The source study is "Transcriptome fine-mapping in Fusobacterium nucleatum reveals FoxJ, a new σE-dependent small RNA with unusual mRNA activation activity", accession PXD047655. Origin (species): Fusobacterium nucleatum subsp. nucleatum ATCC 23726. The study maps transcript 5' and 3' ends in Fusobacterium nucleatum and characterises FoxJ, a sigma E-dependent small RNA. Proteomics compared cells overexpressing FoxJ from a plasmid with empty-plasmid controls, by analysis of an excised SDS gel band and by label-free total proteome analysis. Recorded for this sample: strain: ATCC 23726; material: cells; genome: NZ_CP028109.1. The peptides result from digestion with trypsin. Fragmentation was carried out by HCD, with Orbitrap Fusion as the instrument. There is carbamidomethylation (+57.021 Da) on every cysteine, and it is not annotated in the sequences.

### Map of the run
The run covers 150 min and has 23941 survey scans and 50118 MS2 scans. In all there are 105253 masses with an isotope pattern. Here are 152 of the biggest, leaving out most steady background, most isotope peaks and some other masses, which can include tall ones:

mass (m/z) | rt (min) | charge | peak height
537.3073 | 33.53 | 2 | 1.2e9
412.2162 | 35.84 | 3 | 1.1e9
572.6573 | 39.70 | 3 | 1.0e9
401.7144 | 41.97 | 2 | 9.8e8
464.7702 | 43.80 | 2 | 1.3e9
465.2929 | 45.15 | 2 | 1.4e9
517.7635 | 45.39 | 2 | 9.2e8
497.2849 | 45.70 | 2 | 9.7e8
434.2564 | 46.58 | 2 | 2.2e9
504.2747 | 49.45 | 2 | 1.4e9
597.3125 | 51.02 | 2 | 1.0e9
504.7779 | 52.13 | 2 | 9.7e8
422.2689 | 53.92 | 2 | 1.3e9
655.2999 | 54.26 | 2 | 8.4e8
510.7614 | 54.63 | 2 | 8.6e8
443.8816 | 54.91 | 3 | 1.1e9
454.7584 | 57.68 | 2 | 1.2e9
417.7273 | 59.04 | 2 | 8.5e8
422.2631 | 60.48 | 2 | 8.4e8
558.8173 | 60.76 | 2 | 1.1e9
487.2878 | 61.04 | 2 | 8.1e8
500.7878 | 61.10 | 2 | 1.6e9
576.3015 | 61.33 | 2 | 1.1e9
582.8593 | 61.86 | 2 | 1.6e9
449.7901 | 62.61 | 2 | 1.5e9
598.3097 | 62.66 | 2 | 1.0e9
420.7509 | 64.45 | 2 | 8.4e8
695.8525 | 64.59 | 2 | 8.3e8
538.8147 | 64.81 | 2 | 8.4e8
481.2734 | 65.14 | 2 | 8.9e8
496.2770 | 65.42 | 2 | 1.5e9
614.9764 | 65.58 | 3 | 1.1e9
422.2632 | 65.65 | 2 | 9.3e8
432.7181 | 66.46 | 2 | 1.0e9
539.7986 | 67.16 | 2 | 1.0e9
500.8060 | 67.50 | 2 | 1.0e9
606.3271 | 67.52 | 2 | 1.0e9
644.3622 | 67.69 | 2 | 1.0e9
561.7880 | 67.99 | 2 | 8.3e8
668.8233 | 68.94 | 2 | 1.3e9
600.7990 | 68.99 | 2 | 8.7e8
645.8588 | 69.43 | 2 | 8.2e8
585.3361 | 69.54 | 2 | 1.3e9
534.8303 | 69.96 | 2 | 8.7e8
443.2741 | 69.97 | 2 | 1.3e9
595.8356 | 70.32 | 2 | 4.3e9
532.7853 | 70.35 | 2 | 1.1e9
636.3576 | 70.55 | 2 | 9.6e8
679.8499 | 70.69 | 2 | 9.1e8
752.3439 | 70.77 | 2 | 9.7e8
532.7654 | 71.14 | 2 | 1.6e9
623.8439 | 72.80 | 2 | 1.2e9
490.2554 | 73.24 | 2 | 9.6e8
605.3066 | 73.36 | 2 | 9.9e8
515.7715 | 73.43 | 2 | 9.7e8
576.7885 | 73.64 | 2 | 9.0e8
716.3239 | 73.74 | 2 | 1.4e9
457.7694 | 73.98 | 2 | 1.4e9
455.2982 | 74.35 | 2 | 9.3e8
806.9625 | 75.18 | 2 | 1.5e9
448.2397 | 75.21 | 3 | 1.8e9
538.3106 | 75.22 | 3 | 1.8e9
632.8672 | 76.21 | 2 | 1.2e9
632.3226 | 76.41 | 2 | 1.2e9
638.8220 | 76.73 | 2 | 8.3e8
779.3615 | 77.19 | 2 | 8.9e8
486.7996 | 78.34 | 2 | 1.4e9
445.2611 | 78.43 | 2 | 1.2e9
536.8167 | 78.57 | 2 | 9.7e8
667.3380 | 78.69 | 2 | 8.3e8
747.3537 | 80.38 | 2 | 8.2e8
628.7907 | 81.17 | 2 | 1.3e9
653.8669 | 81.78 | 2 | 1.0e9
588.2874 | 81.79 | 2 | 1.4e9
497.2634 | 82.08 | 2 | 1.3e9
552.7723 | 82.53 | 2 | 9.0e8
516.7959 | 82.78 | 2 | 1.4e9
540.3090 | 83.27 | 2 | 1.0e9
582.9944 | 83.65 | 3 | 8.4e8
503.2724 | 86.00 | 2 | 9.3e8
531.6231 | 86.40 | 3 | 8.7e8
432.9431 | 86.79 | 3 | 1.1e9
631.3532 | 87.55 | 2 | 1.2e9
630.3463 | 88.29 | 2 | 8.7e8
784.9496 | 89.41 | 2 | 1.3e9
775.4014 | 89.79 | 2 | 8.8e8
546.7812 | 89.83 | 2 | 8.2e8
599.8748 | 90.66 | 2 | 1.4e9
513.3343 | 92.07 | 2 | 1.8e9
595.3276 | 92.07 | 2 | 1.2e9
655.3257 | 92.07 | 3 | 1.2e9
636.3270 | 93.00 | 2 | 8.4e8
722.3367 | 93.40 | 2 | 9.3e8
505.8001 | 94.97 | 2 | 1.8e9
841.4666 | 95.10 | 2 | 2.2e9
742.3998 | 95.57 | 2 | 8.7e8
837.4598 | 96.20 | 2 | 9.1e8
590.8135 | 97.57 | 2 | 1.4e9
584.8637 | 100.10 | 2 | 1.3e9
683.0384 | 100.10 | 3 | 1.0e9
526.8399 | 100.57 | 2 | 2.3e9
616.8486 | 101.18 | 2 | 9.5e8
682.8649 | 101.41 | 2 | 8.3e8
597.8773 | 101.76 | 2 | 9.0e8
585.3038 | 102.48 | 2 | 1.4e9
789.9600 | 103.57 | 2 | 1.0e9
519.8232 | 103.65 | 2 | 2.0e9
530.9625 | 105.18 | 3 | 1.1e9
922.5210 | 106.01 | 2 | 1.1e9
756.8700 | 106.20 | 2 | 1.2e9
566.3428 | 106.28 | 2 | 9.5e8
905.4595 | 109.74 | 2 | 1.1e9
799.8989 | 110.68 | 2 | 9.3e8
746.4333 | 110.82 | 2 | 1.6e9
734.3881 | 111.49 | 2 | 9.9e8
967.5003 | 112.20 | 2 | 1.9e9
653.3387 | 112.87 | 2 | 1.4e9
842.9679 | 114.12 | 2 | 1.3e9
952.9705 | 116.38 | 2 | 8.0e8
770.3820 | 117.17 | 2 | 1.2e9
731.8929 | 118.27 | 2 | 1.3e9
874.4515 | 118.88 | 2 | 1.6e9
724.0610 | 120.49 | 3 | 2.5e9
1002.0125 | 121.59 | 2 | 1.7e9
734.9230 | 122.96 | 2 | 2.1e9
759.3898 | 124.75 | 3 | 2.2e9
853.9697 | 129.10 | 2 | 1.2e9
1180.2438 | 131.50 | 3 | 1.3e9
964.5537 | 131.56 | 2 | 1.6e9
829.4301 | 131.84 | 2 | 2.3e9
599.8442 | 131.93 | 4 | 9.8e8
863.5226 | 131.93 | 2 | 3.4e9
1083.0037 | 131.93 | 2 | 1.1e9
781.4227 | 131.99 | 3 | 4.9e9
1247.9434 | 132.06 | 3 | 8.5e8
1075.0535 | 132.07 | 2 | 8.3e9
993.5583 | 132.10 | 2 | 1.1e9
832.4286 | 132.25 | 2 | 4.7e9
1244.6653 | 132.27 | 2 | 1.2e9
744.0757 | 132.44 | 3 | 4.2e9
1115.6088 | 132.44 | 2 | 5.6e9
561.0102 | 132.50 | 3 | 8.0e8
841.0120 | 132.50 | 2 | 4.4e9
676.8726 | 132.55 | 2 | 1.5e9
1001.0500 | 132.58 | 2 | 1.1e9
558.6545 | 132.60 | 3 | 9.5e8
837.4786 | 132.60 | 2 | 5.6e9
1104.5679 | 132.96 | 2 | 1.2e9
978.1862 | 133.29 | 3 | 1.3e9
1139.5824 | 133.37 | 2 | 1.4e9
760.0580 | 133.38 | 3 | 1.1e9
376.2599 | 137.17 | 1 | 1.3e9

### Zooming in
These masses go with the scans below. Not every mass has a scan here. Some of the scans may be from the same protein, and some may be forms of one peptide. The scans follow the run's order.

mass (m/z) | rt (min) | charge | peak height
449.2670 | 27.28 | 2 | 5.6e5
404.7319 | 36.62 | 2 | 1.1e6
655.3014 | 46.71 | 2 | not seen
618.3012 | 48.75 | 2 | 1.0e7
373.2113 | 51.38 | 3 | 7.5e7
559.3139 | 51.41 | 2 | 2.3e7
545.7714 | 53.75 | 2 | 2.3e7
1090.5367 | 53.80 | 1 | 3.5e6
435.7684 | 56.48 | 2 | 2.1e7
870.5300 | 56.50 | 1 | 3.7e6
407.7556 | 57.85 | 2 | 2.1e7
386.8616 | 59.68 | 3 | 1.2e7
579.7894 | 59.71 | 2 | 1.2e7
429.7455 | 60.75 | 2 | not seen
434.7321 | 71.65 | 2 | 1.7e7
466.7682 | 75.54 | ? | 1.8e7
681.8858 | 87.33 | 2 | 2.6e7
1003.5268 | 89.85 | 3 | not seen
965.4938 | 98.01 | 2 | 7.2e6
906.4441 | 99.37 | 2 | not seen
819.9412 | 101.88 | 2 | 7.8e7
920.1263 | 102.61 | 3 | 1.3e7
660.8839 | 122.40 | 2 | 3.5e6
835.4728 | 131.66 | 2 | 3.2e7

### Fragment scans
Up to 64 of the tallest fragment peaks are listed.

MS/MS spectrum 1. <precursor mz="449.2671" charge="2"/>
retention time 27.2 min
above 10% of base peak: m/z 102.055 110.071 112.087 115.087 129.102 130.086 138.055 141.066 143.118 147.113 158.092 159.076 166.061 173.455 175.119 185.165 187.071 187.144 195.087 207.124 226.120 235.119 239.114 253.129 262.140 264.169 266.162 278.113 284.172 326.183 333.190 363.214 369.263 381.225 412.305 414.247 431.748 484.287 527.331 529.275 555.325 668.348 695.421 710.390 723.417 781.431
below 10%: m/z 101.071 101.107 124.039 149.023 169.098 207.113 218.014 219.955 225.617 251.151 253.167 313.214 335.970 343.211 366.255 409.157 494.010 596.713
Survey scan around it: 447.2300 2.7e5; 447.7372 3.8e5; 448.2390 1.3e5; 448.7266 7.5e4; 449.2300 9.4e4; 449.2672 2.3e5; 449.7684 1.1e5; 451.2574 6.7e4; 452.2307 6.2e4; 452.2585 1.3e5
Peptide: VLRDAPAR - 0.98
From: TetR family transcriptional regulator (HMPREF0397_0081, D5RA46)
Fragment annotation: 112.087: Imm-R-NH3, 158.092: y1-NH3, 175.119: y1, 185.165: a2, 326.183: y3-NH3, 343.211: y3, 369.263: b3, 414.247: y4, 484.287: b4, 527.331: a5, 529.275: y5, 555.325: b5, 668.348: y6-NH3, 695.421: a7, 723.417: b7, 781.431: y7-NH3

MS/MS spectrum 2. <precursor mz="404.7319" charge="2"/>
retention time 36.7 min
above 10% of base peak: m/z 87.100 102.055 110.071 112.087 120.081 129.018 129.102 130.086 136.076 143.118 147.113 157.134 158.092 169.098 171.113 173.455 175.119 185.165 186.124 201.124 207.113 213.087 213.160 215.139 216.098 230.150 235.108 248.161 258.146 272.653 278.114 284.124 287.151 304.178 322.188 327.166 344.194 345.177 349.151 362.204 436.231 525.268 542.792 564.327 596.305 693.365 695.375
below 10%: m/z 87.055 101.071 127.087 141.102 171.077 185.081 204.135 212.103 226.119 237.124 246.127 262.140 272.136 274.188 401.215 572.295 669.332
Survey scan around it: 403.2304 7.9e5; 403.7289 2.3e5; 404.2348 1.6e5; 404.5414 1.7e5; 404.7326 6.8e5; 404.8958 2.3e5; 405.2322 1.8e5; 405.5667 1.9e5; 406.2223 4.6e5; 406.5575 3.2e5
Peptide: IVAYNTK - 0.99
From: uroporphyrinogen-III C-methyltransferase (cobA, D5RAQ2)
Fragment annotation: 87.055: Imm-N, 129.102: y1-H2O, 130.086: y1-NH3, 136.076: Imm-Y, 147.113: y1, 185.165: a2, 213.160: b2, 230.150: y2-H2O, 248.161: y2, 344.194: y3-H2O, 345.177: y3-NH3, 349.151: int AYN, 362.204: y3, 525.268: y4, 596.305: y5, 695.375: y6

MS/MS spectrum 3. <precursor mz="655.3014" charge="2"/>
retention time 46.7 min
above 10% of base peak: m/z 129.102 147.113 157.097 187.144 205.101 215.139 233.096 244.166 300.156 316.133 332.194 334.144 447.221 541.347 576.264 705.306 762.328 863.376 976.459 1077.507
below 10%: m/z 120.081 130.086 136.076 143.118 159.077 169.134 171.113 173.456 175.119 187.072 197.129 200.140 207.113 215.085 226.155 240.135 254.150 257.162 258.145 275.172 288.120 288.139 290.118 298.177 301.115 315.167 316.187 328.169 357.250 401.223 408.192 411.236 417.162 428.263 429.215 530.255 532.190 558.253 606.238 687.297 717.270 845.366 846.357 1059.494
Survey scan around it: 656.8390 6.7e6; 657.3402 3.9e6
Peptide: TMTITGEEDGQK - 0.99
From: MORN repeat protein (HMPREF0397_1172, D5RD87)
Fragment annotation: 129.102: y1-H2O, 130.086: y1-NH3, 147.113: y1, 159.077: int TG, 187.072: int GE, 187.144: int TI-CO, 197.129: int TI-H2O, 205.101: a2, 215.085: b2-H2O, 215.139: int TI, 233.096: b2, 257.162: y2-H2O, 258.145: y2-NH3, 275.172: y2, 288.120: int TGE, 298.177: int TIT-H2O, 301.115: int DGQ, 315.167: y3-NH3, 316.133: b3-H2O, 316.187: int TIT, 332.194: y3, 334.144: b3, 417.162: int TGEE, 429.215: b4-H2O, 558.253: y5-H2O, 576.264: y5, 687.297: y6-H2O, 705.306: y6, 762.328: y7, 845.366: b8-H2O, 846.357: y8-NH3, 863.376: b8, 976.459: y9, 1059.494: y10-H2O, 1077.507: y10

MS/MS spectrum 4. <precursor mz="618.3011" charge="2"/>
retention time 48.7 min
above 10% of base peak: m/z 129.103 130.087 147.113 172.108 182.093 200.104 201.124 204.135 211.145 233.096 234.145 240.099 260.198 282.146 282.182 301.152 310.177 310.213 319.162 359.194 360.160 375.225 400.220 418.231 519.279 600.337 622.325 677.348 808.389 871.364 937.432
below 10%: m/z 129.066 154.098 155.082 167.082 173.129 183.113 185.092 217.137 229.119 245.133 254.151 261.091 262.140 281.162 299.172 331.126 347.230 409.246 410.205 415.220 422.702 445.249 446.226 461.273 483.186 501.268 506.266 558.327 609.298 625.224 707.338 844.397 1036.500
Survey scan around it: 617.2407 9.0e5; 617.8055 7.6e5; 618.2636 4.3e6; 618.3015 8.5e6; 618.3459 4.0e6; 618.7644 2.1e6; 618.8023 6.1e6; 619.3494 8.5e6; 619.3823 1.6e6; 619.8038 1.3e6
Peptide: QAVEMSENISK - 0.99
From: uroporphyrinogen-III C-methyltransferase (cobA, D5RAQ2)
Fragment annotation: 129.103: y1-H2O, 130.087: y1-NH3, 147.113: y1, 172.108: a2, 182.093: b2-H2O, 200.104: b2, 234.145: y2, 281.162: b3-H2O, 282.146: b3-NH3, 299.172: b3, 331.126: int SEN, 347.230: y3, 360.160: int VEM, 410.205: b4-H2O, 461.273: y4, 609.298: precursor-H2O++, 677.348: y6, 808.389: y7, 871.364: b8-H2O, 937.432: y8, 1036.500: y9
Apparently also in the isolation window: EMMHNFSPDK, charge 2, m/z 618.26; its peaks: 261.091: b2, 262.140: y2, 359.194: y3, 446.226: y4, 707.338: y6, 844.397: y7

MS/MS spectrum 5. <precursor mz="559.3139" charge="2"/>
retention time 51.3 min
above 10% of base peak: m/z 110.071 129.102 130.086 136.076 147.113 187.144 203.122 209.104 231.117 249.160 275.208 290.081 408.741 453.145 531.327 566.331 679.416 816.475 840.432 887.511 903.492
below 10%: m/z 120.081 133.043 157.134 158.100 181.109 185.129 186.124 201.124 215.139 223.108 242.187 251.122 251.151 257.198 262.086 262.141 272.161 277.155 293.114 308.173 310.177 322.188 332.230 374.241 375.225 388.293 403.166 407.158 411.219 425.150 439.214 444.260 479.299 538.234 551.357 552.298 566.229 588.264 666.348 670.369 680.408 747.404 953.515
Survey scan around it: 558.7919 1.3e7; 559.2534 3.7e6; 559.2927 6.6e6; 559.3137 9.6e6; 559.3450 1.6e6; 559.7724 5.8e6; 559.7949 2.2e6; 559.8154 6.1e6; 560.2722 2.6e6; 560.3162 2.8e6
Peptide: MVAHLSFGKK - 0.99
From: Formiminotransferase-cyclodeaminase (HMPREF0397_0587, D5RBK2)
Fragment annotation: 110.071: Imm-H, 120.081: Imm-F, 129.102: y1-H2O, 130.086: y1-NH3, 147.113: y1, 203.122: a2, 231.117: b2, 257.198: y2-H2O, 275.208: y2, 308.173: int VAH, 322.188: int AHL, 332.230: y3, 408.741: y7++, 411.219: a4, 439.214: b4, 444.260: y8++, 479.299: y4, 552.298: b5, 566.331: y5, 679.416: y6, 816.475: y7, 887.511: y8
Apparently also in the isolation window: YICEYIKK, charge 2, m/z 558.79; its peaks: 277.155: b2, 388.293: y3, 551.357: y4, 566.229: b4, 840.432: y6, 953.515: y7

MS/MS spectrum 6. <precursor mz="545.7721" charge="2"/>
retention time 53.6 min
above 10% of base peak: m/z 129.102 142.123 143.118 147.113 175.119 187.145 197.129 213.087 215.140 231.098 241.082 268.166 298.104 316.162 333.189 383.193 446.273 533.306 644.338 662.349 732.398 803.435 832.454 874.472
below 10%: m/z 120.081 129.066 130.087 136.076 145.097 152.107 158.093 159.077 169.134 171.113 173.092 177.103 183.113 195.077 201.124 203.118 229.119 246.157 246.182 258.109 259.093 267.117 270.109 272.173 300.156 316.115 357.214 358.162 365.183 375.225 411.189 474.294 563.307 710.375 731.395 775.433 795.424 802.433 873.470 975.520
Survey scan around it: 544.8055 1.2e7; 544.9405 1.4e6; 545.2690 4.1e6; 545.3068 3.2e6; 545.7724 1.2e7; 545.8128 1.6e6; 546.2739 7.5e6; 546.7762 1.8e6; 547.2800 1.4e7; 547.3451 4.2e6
Peptide: EEGIESISAR - 0.99
From: TetR family transcriptional regulator (HMPREF0397_0081, D5RA46)
Fragment annotation: 143.118: int GI-CO, 158.093: y1-NH3, 159.077: int SA, 171.113: int GI, 175.119: y1, 183.113: int SI-H2O, 201.124: int SI, 231.098: a2, 241.082: b2-H2O, 246.157: y2, 259.093: b2, 298.104: b3-H2O, 300.156: int EGI, 316.115: b3, 316.162: y3-NH3, 333.189: y3, 411.189: b4-H2O, 446.273: y4, 533.306: y5, 644.338: y6-H2O, 662.349: y6, 775.433: y7, 832.454: y8
Apparently also in the isolation window: LTAAGAEVEVK, charge 2, m/z 544.30; its peaks: 147.113: y1, 215.140: b2, 246.182: y2, 357.214: b4, 375.225: y3, 474.294: y4, 731.395: y7, 802.433: y8, 873.470: y9

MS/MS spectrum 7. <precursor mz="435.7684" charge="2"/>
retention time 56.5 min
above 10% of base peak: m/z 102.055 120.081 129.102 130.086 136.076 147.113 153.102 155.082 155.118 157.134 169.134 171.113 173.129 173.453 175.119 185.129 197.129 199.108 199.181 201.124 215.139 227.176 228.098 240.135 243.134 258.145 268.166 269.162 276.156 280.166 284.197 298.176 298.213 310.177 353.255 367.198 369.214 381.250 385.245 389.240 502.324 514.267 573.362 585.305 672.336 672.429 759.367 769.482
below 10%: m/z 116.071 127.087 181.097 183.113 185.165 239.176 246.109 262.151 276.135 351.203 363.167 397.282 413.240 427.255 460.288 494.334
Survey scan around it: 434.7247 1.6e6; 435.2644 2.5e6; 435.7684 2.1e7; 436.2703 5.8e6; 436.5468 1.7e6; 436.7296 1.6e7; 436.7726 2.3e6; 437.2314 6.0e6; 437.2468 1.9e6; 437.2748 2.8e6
Peptide: TPVAIIEK - 0.99
From: uroporphyrinogen-III C-methyltransferase (cobA, D5RAQ2)
Fragment annotation: 102.055: Imm-E, 129.102: y1-H2O, 130.086: y1-NH3, 147.113: y1, 157.134: int AI-CO, 169.134: int PV-CO, 171.113: a2, 181.097: b2-H2O, 185.129: int AI, 197.129: int PV, 199.108: b2, 199.181: int II-CO, 215.139: int IE-CO, 227.176: int II, 243.134: int IE, 258.145: y2-H2O, 268.166: int PVA, 276.156: y2, 280.166: b3-H2O, 284.197: int VAI, 298.176: b3, 298.213: int AII, 351.203: b4-H2O, 369.214: b4, 381.250: int PVAI, 385.245: y7++, 389.240: y3, 397.282: int VAII, 427.255: precursor-NH3++, 494.334: int PVAII, 502.324: y4, 573.362: y5, 672.429: y6, 769.482: y7

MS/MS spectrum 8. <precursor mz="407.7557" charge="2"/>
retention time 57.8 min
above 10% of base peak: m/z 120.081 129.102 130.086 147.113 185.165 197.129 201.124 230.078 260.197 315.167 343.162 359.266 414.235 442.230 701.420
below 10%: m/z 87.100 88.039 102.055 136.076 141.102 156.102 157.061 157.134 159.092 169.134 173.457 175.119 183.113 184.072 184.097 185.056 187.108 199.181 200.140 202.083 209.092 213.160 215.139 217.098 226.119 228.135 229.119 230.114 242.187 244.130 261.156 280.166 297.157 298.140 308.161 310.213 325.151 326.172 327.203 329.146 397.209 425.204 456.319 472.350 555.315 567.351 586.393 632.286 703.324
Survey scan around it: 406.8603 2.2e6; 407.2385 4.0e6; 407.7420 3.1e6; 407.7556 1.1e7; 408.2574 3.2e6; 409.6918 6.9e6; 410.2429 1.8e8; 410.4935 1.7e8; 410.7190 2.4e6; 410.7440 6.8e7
Peptide: LVNDILK - 0.80; or something unlisted - 0.20
Fragment annotation: 88.039: Imm-D, 129.102: y1-H2O, 130.086: y1-NH3, 147.113: y1, 185.165: a2, 213.160: b2, 242.187: y2-H2O, 260.197: y2, 327.203: b3, 329.146: int VND, 343.162: int NDI, 414.235: a4, 425.204: b4-NH3, 442.230: b4, 555.315: b5, 701.420: y6

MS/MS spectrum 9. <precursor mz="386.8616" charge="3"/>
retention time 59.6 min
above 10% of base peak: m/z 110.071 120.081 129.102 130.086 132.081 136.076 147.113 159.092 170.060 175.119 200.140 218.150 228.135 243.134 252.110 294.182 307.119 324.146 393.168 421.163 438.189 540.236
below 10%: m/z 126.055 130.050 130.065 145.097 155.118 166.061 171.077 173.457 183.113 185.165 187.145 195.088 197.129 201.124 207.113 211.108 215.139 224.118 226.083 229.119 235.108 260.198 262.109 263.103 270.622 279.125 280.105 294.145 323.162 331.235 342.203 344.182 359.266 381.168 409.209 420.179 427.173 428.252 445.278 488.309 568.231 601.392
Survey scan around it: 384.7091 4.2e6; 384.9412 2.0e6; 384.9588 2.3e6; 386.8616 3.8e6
Peptide: WHNFENIAK - 0.99
From: uroporphyrinogen-III C-methyltransferase (cobA, D5RAQ2)
Fragment annotation: 110.071: Imm-H, 120.081: Imm-F, 129.102: y1-H2O, 130.086: y1-NH3, 147.113: y1, 159.092: Imm-W, 200.140: y2-H2O, 201.124: y2-NH3, 218.150: y2, 228.135: int NI, 252.110: int HN, 324.146: b2, 331.235: y3, 420.179: b3-H2O, 421.163: b3-NH3, 428.252: y4-NH3, 438.189: b3, 445.278: y4, 568.231: b4-NH3

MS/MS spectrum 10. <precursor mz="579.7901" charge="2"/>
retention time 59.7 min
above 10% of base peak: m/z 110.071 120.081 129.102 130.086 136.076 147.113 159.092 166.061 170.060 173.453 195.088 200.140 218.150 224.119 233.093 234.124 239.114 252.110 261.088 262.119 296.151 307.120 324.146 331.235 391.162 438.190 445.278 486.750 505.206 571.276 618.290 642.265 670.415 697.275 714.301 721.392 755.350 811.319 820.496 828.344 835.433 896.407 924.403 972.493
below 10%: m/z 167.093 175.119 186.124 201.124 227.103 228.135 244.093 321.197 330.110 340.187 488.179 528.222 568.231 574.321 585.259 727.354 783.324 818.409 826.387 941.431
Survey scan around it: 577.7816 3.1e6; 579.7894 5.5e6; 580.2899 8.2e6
Same neutral mass as scan 9, at another charge and at about the same time. Recurring here: that scan's b2, b3, y1, y2, y3 and y4.
Peptide: WHNFENIAK - 0.99
From: uroporphyrinogen-III C-methyltransferase (cobA, D5RAQ2)
Fragment annotation: 110.071: Imm-H, 120.081: Imm-F, 129.102: y1-H2O, 130.086: y1-NH3, 147.113: y1, 159.092: Imm-W, 200.140: y2-H2O, 201.124: y2-NH3, 218.150: y2, 228.135: int NI, 234.124: int NF-CO, 244.093: int EN, 252.110: int HN, 262.119: int NF, 296.151: a2, 324.146: b2, 331.235: y3, 391.162: int NFE, 438.190: b3, 445.278: y4, 486.750: y8++, 505.206: int NFEN, 528.222: int HNFE, 568.231: b4-NH3, 571.276: precursor-NH3++, 574.321: y5, 585.259: b4, 697.275: b5-NH3, 714.301: b5, 721.392: y6, 811.319: b6-NH3, 818.409: y7-NH3, 828.344: b6, 835.433: y7, 924.403: b7-NH3, 941.431: b7, 972.493: y8

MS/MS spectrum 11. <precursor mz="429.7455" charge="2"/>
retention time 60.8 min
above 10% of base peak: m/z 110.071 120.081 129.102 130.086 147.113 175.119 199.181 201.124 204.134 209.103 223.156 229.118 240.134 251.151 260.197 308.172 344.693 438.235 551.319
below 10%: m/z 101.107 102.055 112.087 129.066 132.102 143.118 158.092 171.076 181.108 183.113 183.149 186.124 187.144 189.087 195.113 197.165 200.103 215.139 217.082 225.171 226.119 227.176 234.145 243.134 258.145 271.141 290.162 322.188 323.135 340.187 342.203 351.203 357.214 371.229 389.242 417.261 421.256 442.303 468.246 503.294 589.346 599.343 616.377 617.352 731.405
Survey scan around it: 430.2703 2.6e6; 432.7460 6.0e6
Peptide: VAHLSFGK - 0.99
From: Formiminotransferase-cyclodeaminase (HMPREF0397_0587, D5RBK2)
Fragment annotation: 101.107: Imm-K, 110.071: Imm-H, 120.081: Imm-F, 129.102: y1-H2O, 130.086: y1-NH3, 143.118: a2, 147.113: y1, 186.124: y2-H2O, 204.134: y2, 290.162: b3-H2O, 308.172: b3, 322.188: int AHL, 344.693: y6++, 351.203: y3, 421.256: b4, 438.235: y4, 551.319: y5

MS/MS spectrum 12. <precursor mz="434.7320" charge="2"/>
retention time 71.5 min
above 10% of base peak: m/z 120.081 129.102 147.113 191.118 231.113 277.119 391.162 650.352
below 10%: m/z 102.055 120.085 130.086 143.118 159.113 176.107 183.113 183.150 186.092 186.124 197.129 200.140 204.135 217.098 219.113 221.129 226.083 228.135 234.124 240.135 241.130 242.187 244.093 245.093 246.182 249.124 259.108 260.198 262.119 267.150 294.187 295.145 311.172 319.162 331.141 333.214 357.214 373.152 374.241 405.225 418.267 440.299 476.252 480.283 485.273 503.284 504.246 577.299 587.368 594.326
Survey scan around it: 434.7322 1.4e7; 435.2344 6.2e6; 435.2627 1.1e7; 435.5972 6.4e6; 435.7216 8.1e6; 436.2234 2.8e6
Peptide: AFFENIK - 0.99
From: uroporphyrinogen-III C-methyltransferase (cobA, D5RAQ2)
Fragment annotation: 102.055: Imm-E, 120.081: Imm-F, 129.102: y1-H2O, 130.086: y1-NH3, 147.113: y1, 191.118: a2, 200.140: int NI-CO, 219.113: b2, 226.083: int EN-H2O, 228.135: int NI, 242.187: y2-H2O, 244.093: int EN, 249.124: int FE-CO, 259.108: int FE-H2O, 260.198: y2, 267.150: int FF-CO, 277.119: int FE, 295.145: int FF, 357.214: y3-NH3, 373.152: int FEN-H2O, 374.241: y3, 391.162: int FEN, 485.273: y4-H2O, 503.284: y4, 504.246: int FENI, 650.352: y5

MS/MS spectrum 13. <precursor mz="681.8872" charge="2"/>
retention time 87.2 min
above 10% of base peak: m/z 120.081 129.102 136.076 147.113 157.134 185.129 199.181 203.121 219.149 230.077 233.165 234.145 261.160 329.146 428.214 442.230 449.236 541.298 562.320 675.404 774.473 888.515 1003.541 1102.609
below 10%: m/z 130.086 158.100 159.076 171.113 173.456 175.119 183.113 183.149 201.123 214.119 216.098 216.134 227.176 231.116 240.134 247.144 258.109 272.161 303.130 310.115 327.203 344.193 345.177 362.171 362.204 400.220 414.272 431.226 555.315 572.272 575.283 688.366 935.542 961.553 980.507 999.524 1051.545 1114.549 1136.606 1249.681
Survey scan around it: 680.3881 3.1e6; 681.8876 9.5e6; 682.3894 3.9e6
Peptide: IFVDNVLISQSK - 0.99
From: MORN repeat protein (HMPREF0397_1172, D5RD87)
Fragment annotation: 120.081: Imm-F, 129.102: y1-H2O, 130.086: y1-NH3, 147.113: y1, 183.113: int IS-H2O, 199.181: int LI-CO, 201.123: int IS, 214.119: int NV, 216.098: int SQ, 216.134: y2-H2O, 219.149: int FV-CO, 227.176: int LI, 230.077: int DN, 233.165: a2, 234.145: y2, 247.144: int FV, 261.160: b2, 303.130: int SQS, 327.203: int NVL, 329.146: int VDN, 344.193: y3-H2O, 345.177: y3-NH3, 362.171: int FVD, 362.204: y3, 428.214: int VDNV, 431.226: y4-H2O, 442.230: int DNVL, 449.236: y4, 562.320: y5, 572.272: b5-NH3, 675.404: y6, 688.366: b6, 774.473: y7, 888.515: y8, 1003.541: y9, 1102.609: y10, 1249.681: y11

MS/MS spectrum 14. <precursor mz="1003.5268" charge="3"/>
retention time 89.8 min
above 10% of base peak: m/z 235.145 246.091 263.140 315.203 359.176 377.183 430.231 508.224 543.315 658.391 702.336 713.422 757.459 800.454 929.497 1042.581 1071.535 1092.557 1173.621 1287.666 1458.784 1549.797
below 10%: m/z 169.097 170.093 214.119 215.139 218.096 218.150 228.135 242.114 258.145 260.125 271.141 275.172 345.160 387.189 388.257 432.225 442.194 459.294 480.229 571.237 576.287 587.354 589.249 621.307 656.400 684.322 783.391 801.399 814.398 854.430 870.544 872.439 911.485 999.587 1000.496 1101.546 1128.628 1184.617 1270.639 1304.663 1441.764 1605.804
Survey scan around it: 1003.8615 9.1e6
Peptide: unidentified

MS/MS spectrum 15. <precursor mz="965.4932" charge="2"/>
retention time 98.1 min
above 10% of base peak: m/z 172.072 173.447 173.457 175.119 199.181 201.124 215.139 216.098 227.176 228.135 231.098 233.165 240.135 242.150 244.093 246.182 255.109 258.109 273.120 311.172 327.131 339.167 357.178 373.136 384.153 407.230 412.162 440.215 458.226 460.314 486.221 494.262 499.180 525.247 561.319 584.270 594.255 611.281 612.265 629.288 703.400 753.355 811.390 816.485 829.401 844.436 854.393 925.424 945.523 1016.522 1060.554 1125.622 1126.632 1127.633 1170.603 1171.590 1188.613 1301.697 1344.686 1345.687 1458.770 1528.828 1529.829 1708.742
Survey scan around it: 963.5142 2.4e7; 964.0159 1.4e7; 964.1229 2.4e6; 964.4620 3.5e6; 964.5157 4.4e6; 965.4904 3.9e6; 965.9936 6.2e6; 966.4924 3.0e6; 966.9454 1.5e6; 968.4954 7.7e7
Peptide: GNTEGGLIQDEINETLVK - 0.99
From: uroporphyrinogen-III C-methyltransferase (cobA, D5RAQ2)
Fragment annotation: 172.072: b2, 228.135: int GGL, 244.093: int EGG, 246.182: y2, 255.109: b3-H2O, 273.120: b3, 357.178: int IQD, 373.136: int QDE, 384.153: b4-H2O, 458.226: int INET, 460.314: y4, 486.221: int IQDE, 499.180: b6-NH3, 611.281: b7-H2O, 612.265: b7-NH3, 629.288: b7, 703.400: y6, 816.485: y7, 945.523: y8, 1060.554: y9, 1170.603: y10-H2O, 1171.590: y10-NH3, 1188.613: y10, 1301.697: y11, 1528.828: y14, 1529.829: y14 iso1

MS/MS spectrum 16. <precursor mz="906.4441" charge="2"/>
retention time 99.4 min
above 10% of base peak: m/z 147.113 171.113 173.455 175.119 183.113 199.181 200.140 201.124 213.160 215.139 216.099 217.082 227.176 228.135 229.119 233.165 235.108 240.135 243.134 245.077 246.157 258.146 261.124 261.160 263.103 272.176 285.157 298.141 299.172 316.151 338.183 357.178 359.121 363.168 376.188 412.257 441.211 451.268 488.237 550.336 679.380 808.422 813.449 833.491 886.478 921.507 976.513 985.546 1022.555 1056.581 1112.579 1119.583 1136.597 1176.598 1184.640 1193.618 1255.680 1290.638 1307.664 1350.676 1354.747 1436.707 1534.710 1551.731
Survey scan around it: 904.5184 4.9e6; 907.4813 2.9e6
Peptide: LFDENGNTIEEVIYR - 0.99
From: MORN repeat protein (HMPREF0397_1172, D5RD87)
Fragment annotation: 175.119: y1, 201.124: int EV-CO, 213.160: int VI, 215.139: int TI, 216.099: int NT, 217.082: int DE-CO, 229.119: int EV, 233.165: a2, 235.108: int FD-CO, 243.134: int IE, 245.077: int DE, 261.160: b2, 263.103: int FD, 338.183: y2, 359.121: int DEN, 376.188: b3, 451.268: y3, 550.336: y4, 679.380: y5, 808.422: y6, 921.507: y7, 1022.555: y8, 1136.597: y9, 1176.598: y10-NH3, 1193.618: y10, 1290.638: y11-NH3, 1307.664: y11, 1436.707: y12, 1534.710: y13-NH3, 1551.731: y13

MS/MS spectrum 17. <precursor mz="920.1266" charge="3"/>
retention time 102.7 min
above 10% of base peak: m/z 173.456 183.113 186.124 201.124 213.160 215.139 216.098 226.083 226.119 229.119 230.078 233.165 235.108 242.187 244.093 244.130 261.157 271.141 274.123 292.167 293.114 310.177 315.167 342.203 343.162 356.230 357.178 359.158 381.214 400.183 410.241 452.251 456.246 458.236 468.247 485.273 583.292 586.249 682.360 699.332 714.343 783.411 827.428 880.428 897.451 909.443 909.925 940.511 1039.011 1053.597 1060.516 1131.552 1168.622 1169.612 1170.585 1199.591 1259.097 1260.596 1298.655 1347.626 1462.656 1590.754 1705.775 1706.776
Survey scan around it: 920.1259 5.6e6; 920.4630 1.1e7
Peptide: IKNELNDLIDKDSEAYNTVMAAYK - 0.99
From: Formiminotransferase-cyclodeaminase (HMPREF0397_0587, D5RBK2)
Fragment annotation: 183.113: int TV-H2O, 201.124: int TV, 216.098: int NT, 226.083: int NE-H2O, 229.119: int DL, 230.078: int ND, 235.108: int AY, 242.187: b2, 244.093: int NE, 244.130: int DK, 274.123: int MAA, 292.167: y2-H2O, 310.177: y2, 315.167: int NTV, 342.203: int DLI, 343.162: int LND, 356.230: b3, 357.178: int NEL, 359.158: int DKD, 381.214: y3, 452.251: y4, 456.246: int LNDL, 468.247: b4-NH3, 485.273: b4, 583.292: y5, 682.360: y6, 783.411: y7, 827.428: b7, 880.428: y8-NH3, 897.451: y8, 940.511: b8, 1039.011: b18++, 1053.597: b9, 1060.516: y9, 1131.552: y10, 1168.622: b10, 1259.097: y22++, 1260.596: y11, 1347.626: y12, 1462.656: y13, 1590.754: y14, 1705.775: y15, 1706.776: y15 iso1

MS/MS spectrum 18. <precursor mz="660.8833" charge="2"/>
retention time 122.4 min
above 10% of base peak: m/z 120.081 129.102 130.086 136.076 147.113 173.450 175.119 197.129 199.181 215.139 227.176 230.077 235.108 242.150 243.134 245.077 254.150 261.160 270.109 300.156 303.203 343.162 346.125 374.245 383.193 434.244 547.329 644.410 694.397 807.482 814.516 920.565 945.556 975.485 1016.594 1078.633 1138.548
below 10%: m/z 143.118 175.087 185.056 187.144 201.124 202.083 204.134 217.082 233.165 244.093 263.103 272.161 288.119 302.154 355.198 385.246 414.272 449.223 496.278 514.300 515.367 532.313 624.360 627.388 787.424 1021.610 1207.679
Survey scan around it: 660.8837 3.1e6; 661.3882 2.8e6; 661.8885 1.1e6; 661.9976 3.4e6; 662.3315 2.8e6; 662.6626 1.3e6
Peptide: LEGTLIFLMGVK - 0.99
From: uroporphyrinogen-III C-methyltransferase (cobA, D5RAQ2)
Fragment annotation: 120.081: Imm-F, 129.102: y1-H2O, 130.086: y1-NH3, 147.113: y1, 199.181: int LI-CO, 215.139: a2, 227.176: int LI, 233.165: int IF-CO, 243.134: b2, 261.160: int IF, 270.109: int EGT-H2O, 272.161: a3, 288.119: int EGT, 300.156: b3, 302.154: int LMG, 303.203: y3, 374.245: int LIF, 383.193: b4-H2O, 385.246: int GTLI, 434.244: y4, 449.223: int FLMG, 496.278: b5-H2O, 547.329: y5, 694.397: y6, 807.482: y7, 920.565: y8, 1021.610: y9, 1078.633: y10, 1207.679: y11

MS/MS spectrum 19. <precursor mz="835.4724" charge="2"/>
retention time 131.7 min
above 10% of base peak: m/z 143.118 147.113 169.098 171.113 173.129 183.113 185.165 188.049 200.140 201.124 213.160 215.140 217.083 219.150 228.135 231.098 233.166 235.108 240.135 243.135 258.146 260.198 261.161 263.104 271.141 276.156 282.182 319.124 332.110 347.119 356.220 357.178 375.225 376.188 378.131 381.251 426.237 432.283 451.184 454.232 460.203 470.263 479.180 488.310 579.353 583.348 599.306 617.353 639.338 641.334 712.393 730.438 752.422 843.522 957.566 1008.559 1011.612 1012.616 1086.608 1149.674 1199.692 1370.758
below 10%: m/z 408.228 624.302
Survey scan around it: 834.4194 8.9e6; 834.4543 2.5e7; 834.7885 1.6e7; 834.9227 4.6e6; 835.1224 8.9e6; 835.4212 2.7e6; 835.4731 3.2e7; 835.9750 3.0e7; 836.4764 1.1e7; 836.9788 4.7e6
Peptide: VTVGNLENILELVEK - 0.99
From: uroporphyrinogen-III C-methyltransferase (cobA, D5RAQ2)
Fragment annotation: 147.113: y1, 173.129: a2, 183.113: b2-H2O, 201.124: b2, 258.146: y2-H2O, 271.141: int VGN, 276.156: y2, 282.182: b3-H2O, 356.220: int ILE, 357.178: int NLE, 375.225: y3, 454.232: b5-NH3, 470.263: int LENI, 488.310: y4, 617.353: y5, 730.438: y6, 843.522: y7, 957.566: y8, 1086.608: y9, 1199.692: y10, 1370.758: y12

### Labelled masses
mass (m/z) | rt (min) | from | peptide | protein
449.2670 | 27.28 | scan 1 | VLRDAPAR | TetR family transcriptional regulator (D5RA46)
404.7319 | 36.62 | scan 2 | IVAYNTK | cobA
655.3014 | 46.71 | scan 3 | TMTITGEEDGQK | MORN repeat protein (D5RD87)
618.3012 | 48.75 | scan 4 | QAVEMSENISK | cobA
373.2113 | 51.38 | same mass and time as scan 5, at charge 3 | MVAHLSFGKK | Formiminotransferase-cyclodeaminase (D5RBK2)
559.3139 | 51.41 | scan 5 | MVAHLSFGKK | Formiminotransferase-cyclodeaminase (D5RBK2)
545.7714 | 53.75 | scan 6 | EEGIESISAR | TetR family transcriptional regulator (D5RA46)
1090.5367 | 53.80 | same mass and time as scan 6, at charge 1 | EEGIESISAR | TetR family transcriptional regulator (D5RA46)
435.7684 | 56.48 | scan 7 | TPVAIIEK | cobA
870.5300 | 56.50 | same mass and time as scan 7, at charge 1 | TPVAIIEK | cobA
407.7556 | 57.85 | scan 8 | LVNDILK (uncertain) | -
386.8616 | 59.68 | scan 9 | WHNFENIAK | cobA
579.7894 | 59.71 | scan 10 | WHNFENIAK | cobA
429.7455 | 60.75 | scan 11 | VAHLSFGK | Formiminotransferase-cyclodeaminase (D5RBK2)
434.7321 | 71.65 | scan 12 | AFFENIK | cobA
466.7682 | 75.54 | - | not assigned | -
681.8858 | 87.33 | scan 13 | IFVDNVLISQSK | MORN repeat protein (D5RD87)
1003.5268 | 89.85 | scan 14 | not assigned | -
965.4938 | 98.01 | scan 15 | GNTEGGLIQDEINETLVK | cobA
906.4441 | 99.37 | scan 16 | LFDENGNTIEEVIYR | MORN repeat protein (D5RD87)
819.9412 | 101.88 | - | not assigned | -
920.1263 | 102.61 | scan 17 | IKNELNDLIDKDSEAYNTVMAAYK | Formiminotransferase-cyclodeaminase (D5RBK2)
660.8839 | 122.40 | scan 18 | LEGTLIFLMGVK | cobA
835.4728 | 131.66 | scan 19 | VTVGNLENILELVEK | cobA

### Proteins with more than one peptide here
- Scans 1 and 6: 2 peptides of TetR family transcriptional regulator (HMPREF0397_0081, D5RA46). These scans cover residues 22-31 and 170-177 of its 188 residues.
- Scans 2, 4, 7, 9, 10, 12, 15, 18 and 19: 8 peptides of uroporphyrinogen-III C-methyltransferase (cobA, D5RAQ2). These scans cover residues 59-76, 154-174, 192-199, 207-221, 262-272, 311-317 and 397-403 of its 485 residues.
- Scans 3, 13 and 16: 3 peptides of MORN repeat protein (HMPREF0397_1172, D5RD87). These scans cover residues 196-207, 225-236 and 272-286 of its 295 residues.
- Scans 5, 11 and 17: 3 peptides of Formiminotransferase-cyclodeaminase (HMPREF0397_0587, D5RBK2). These scans cover residues 41-50 and 73-96 of its 212 residues.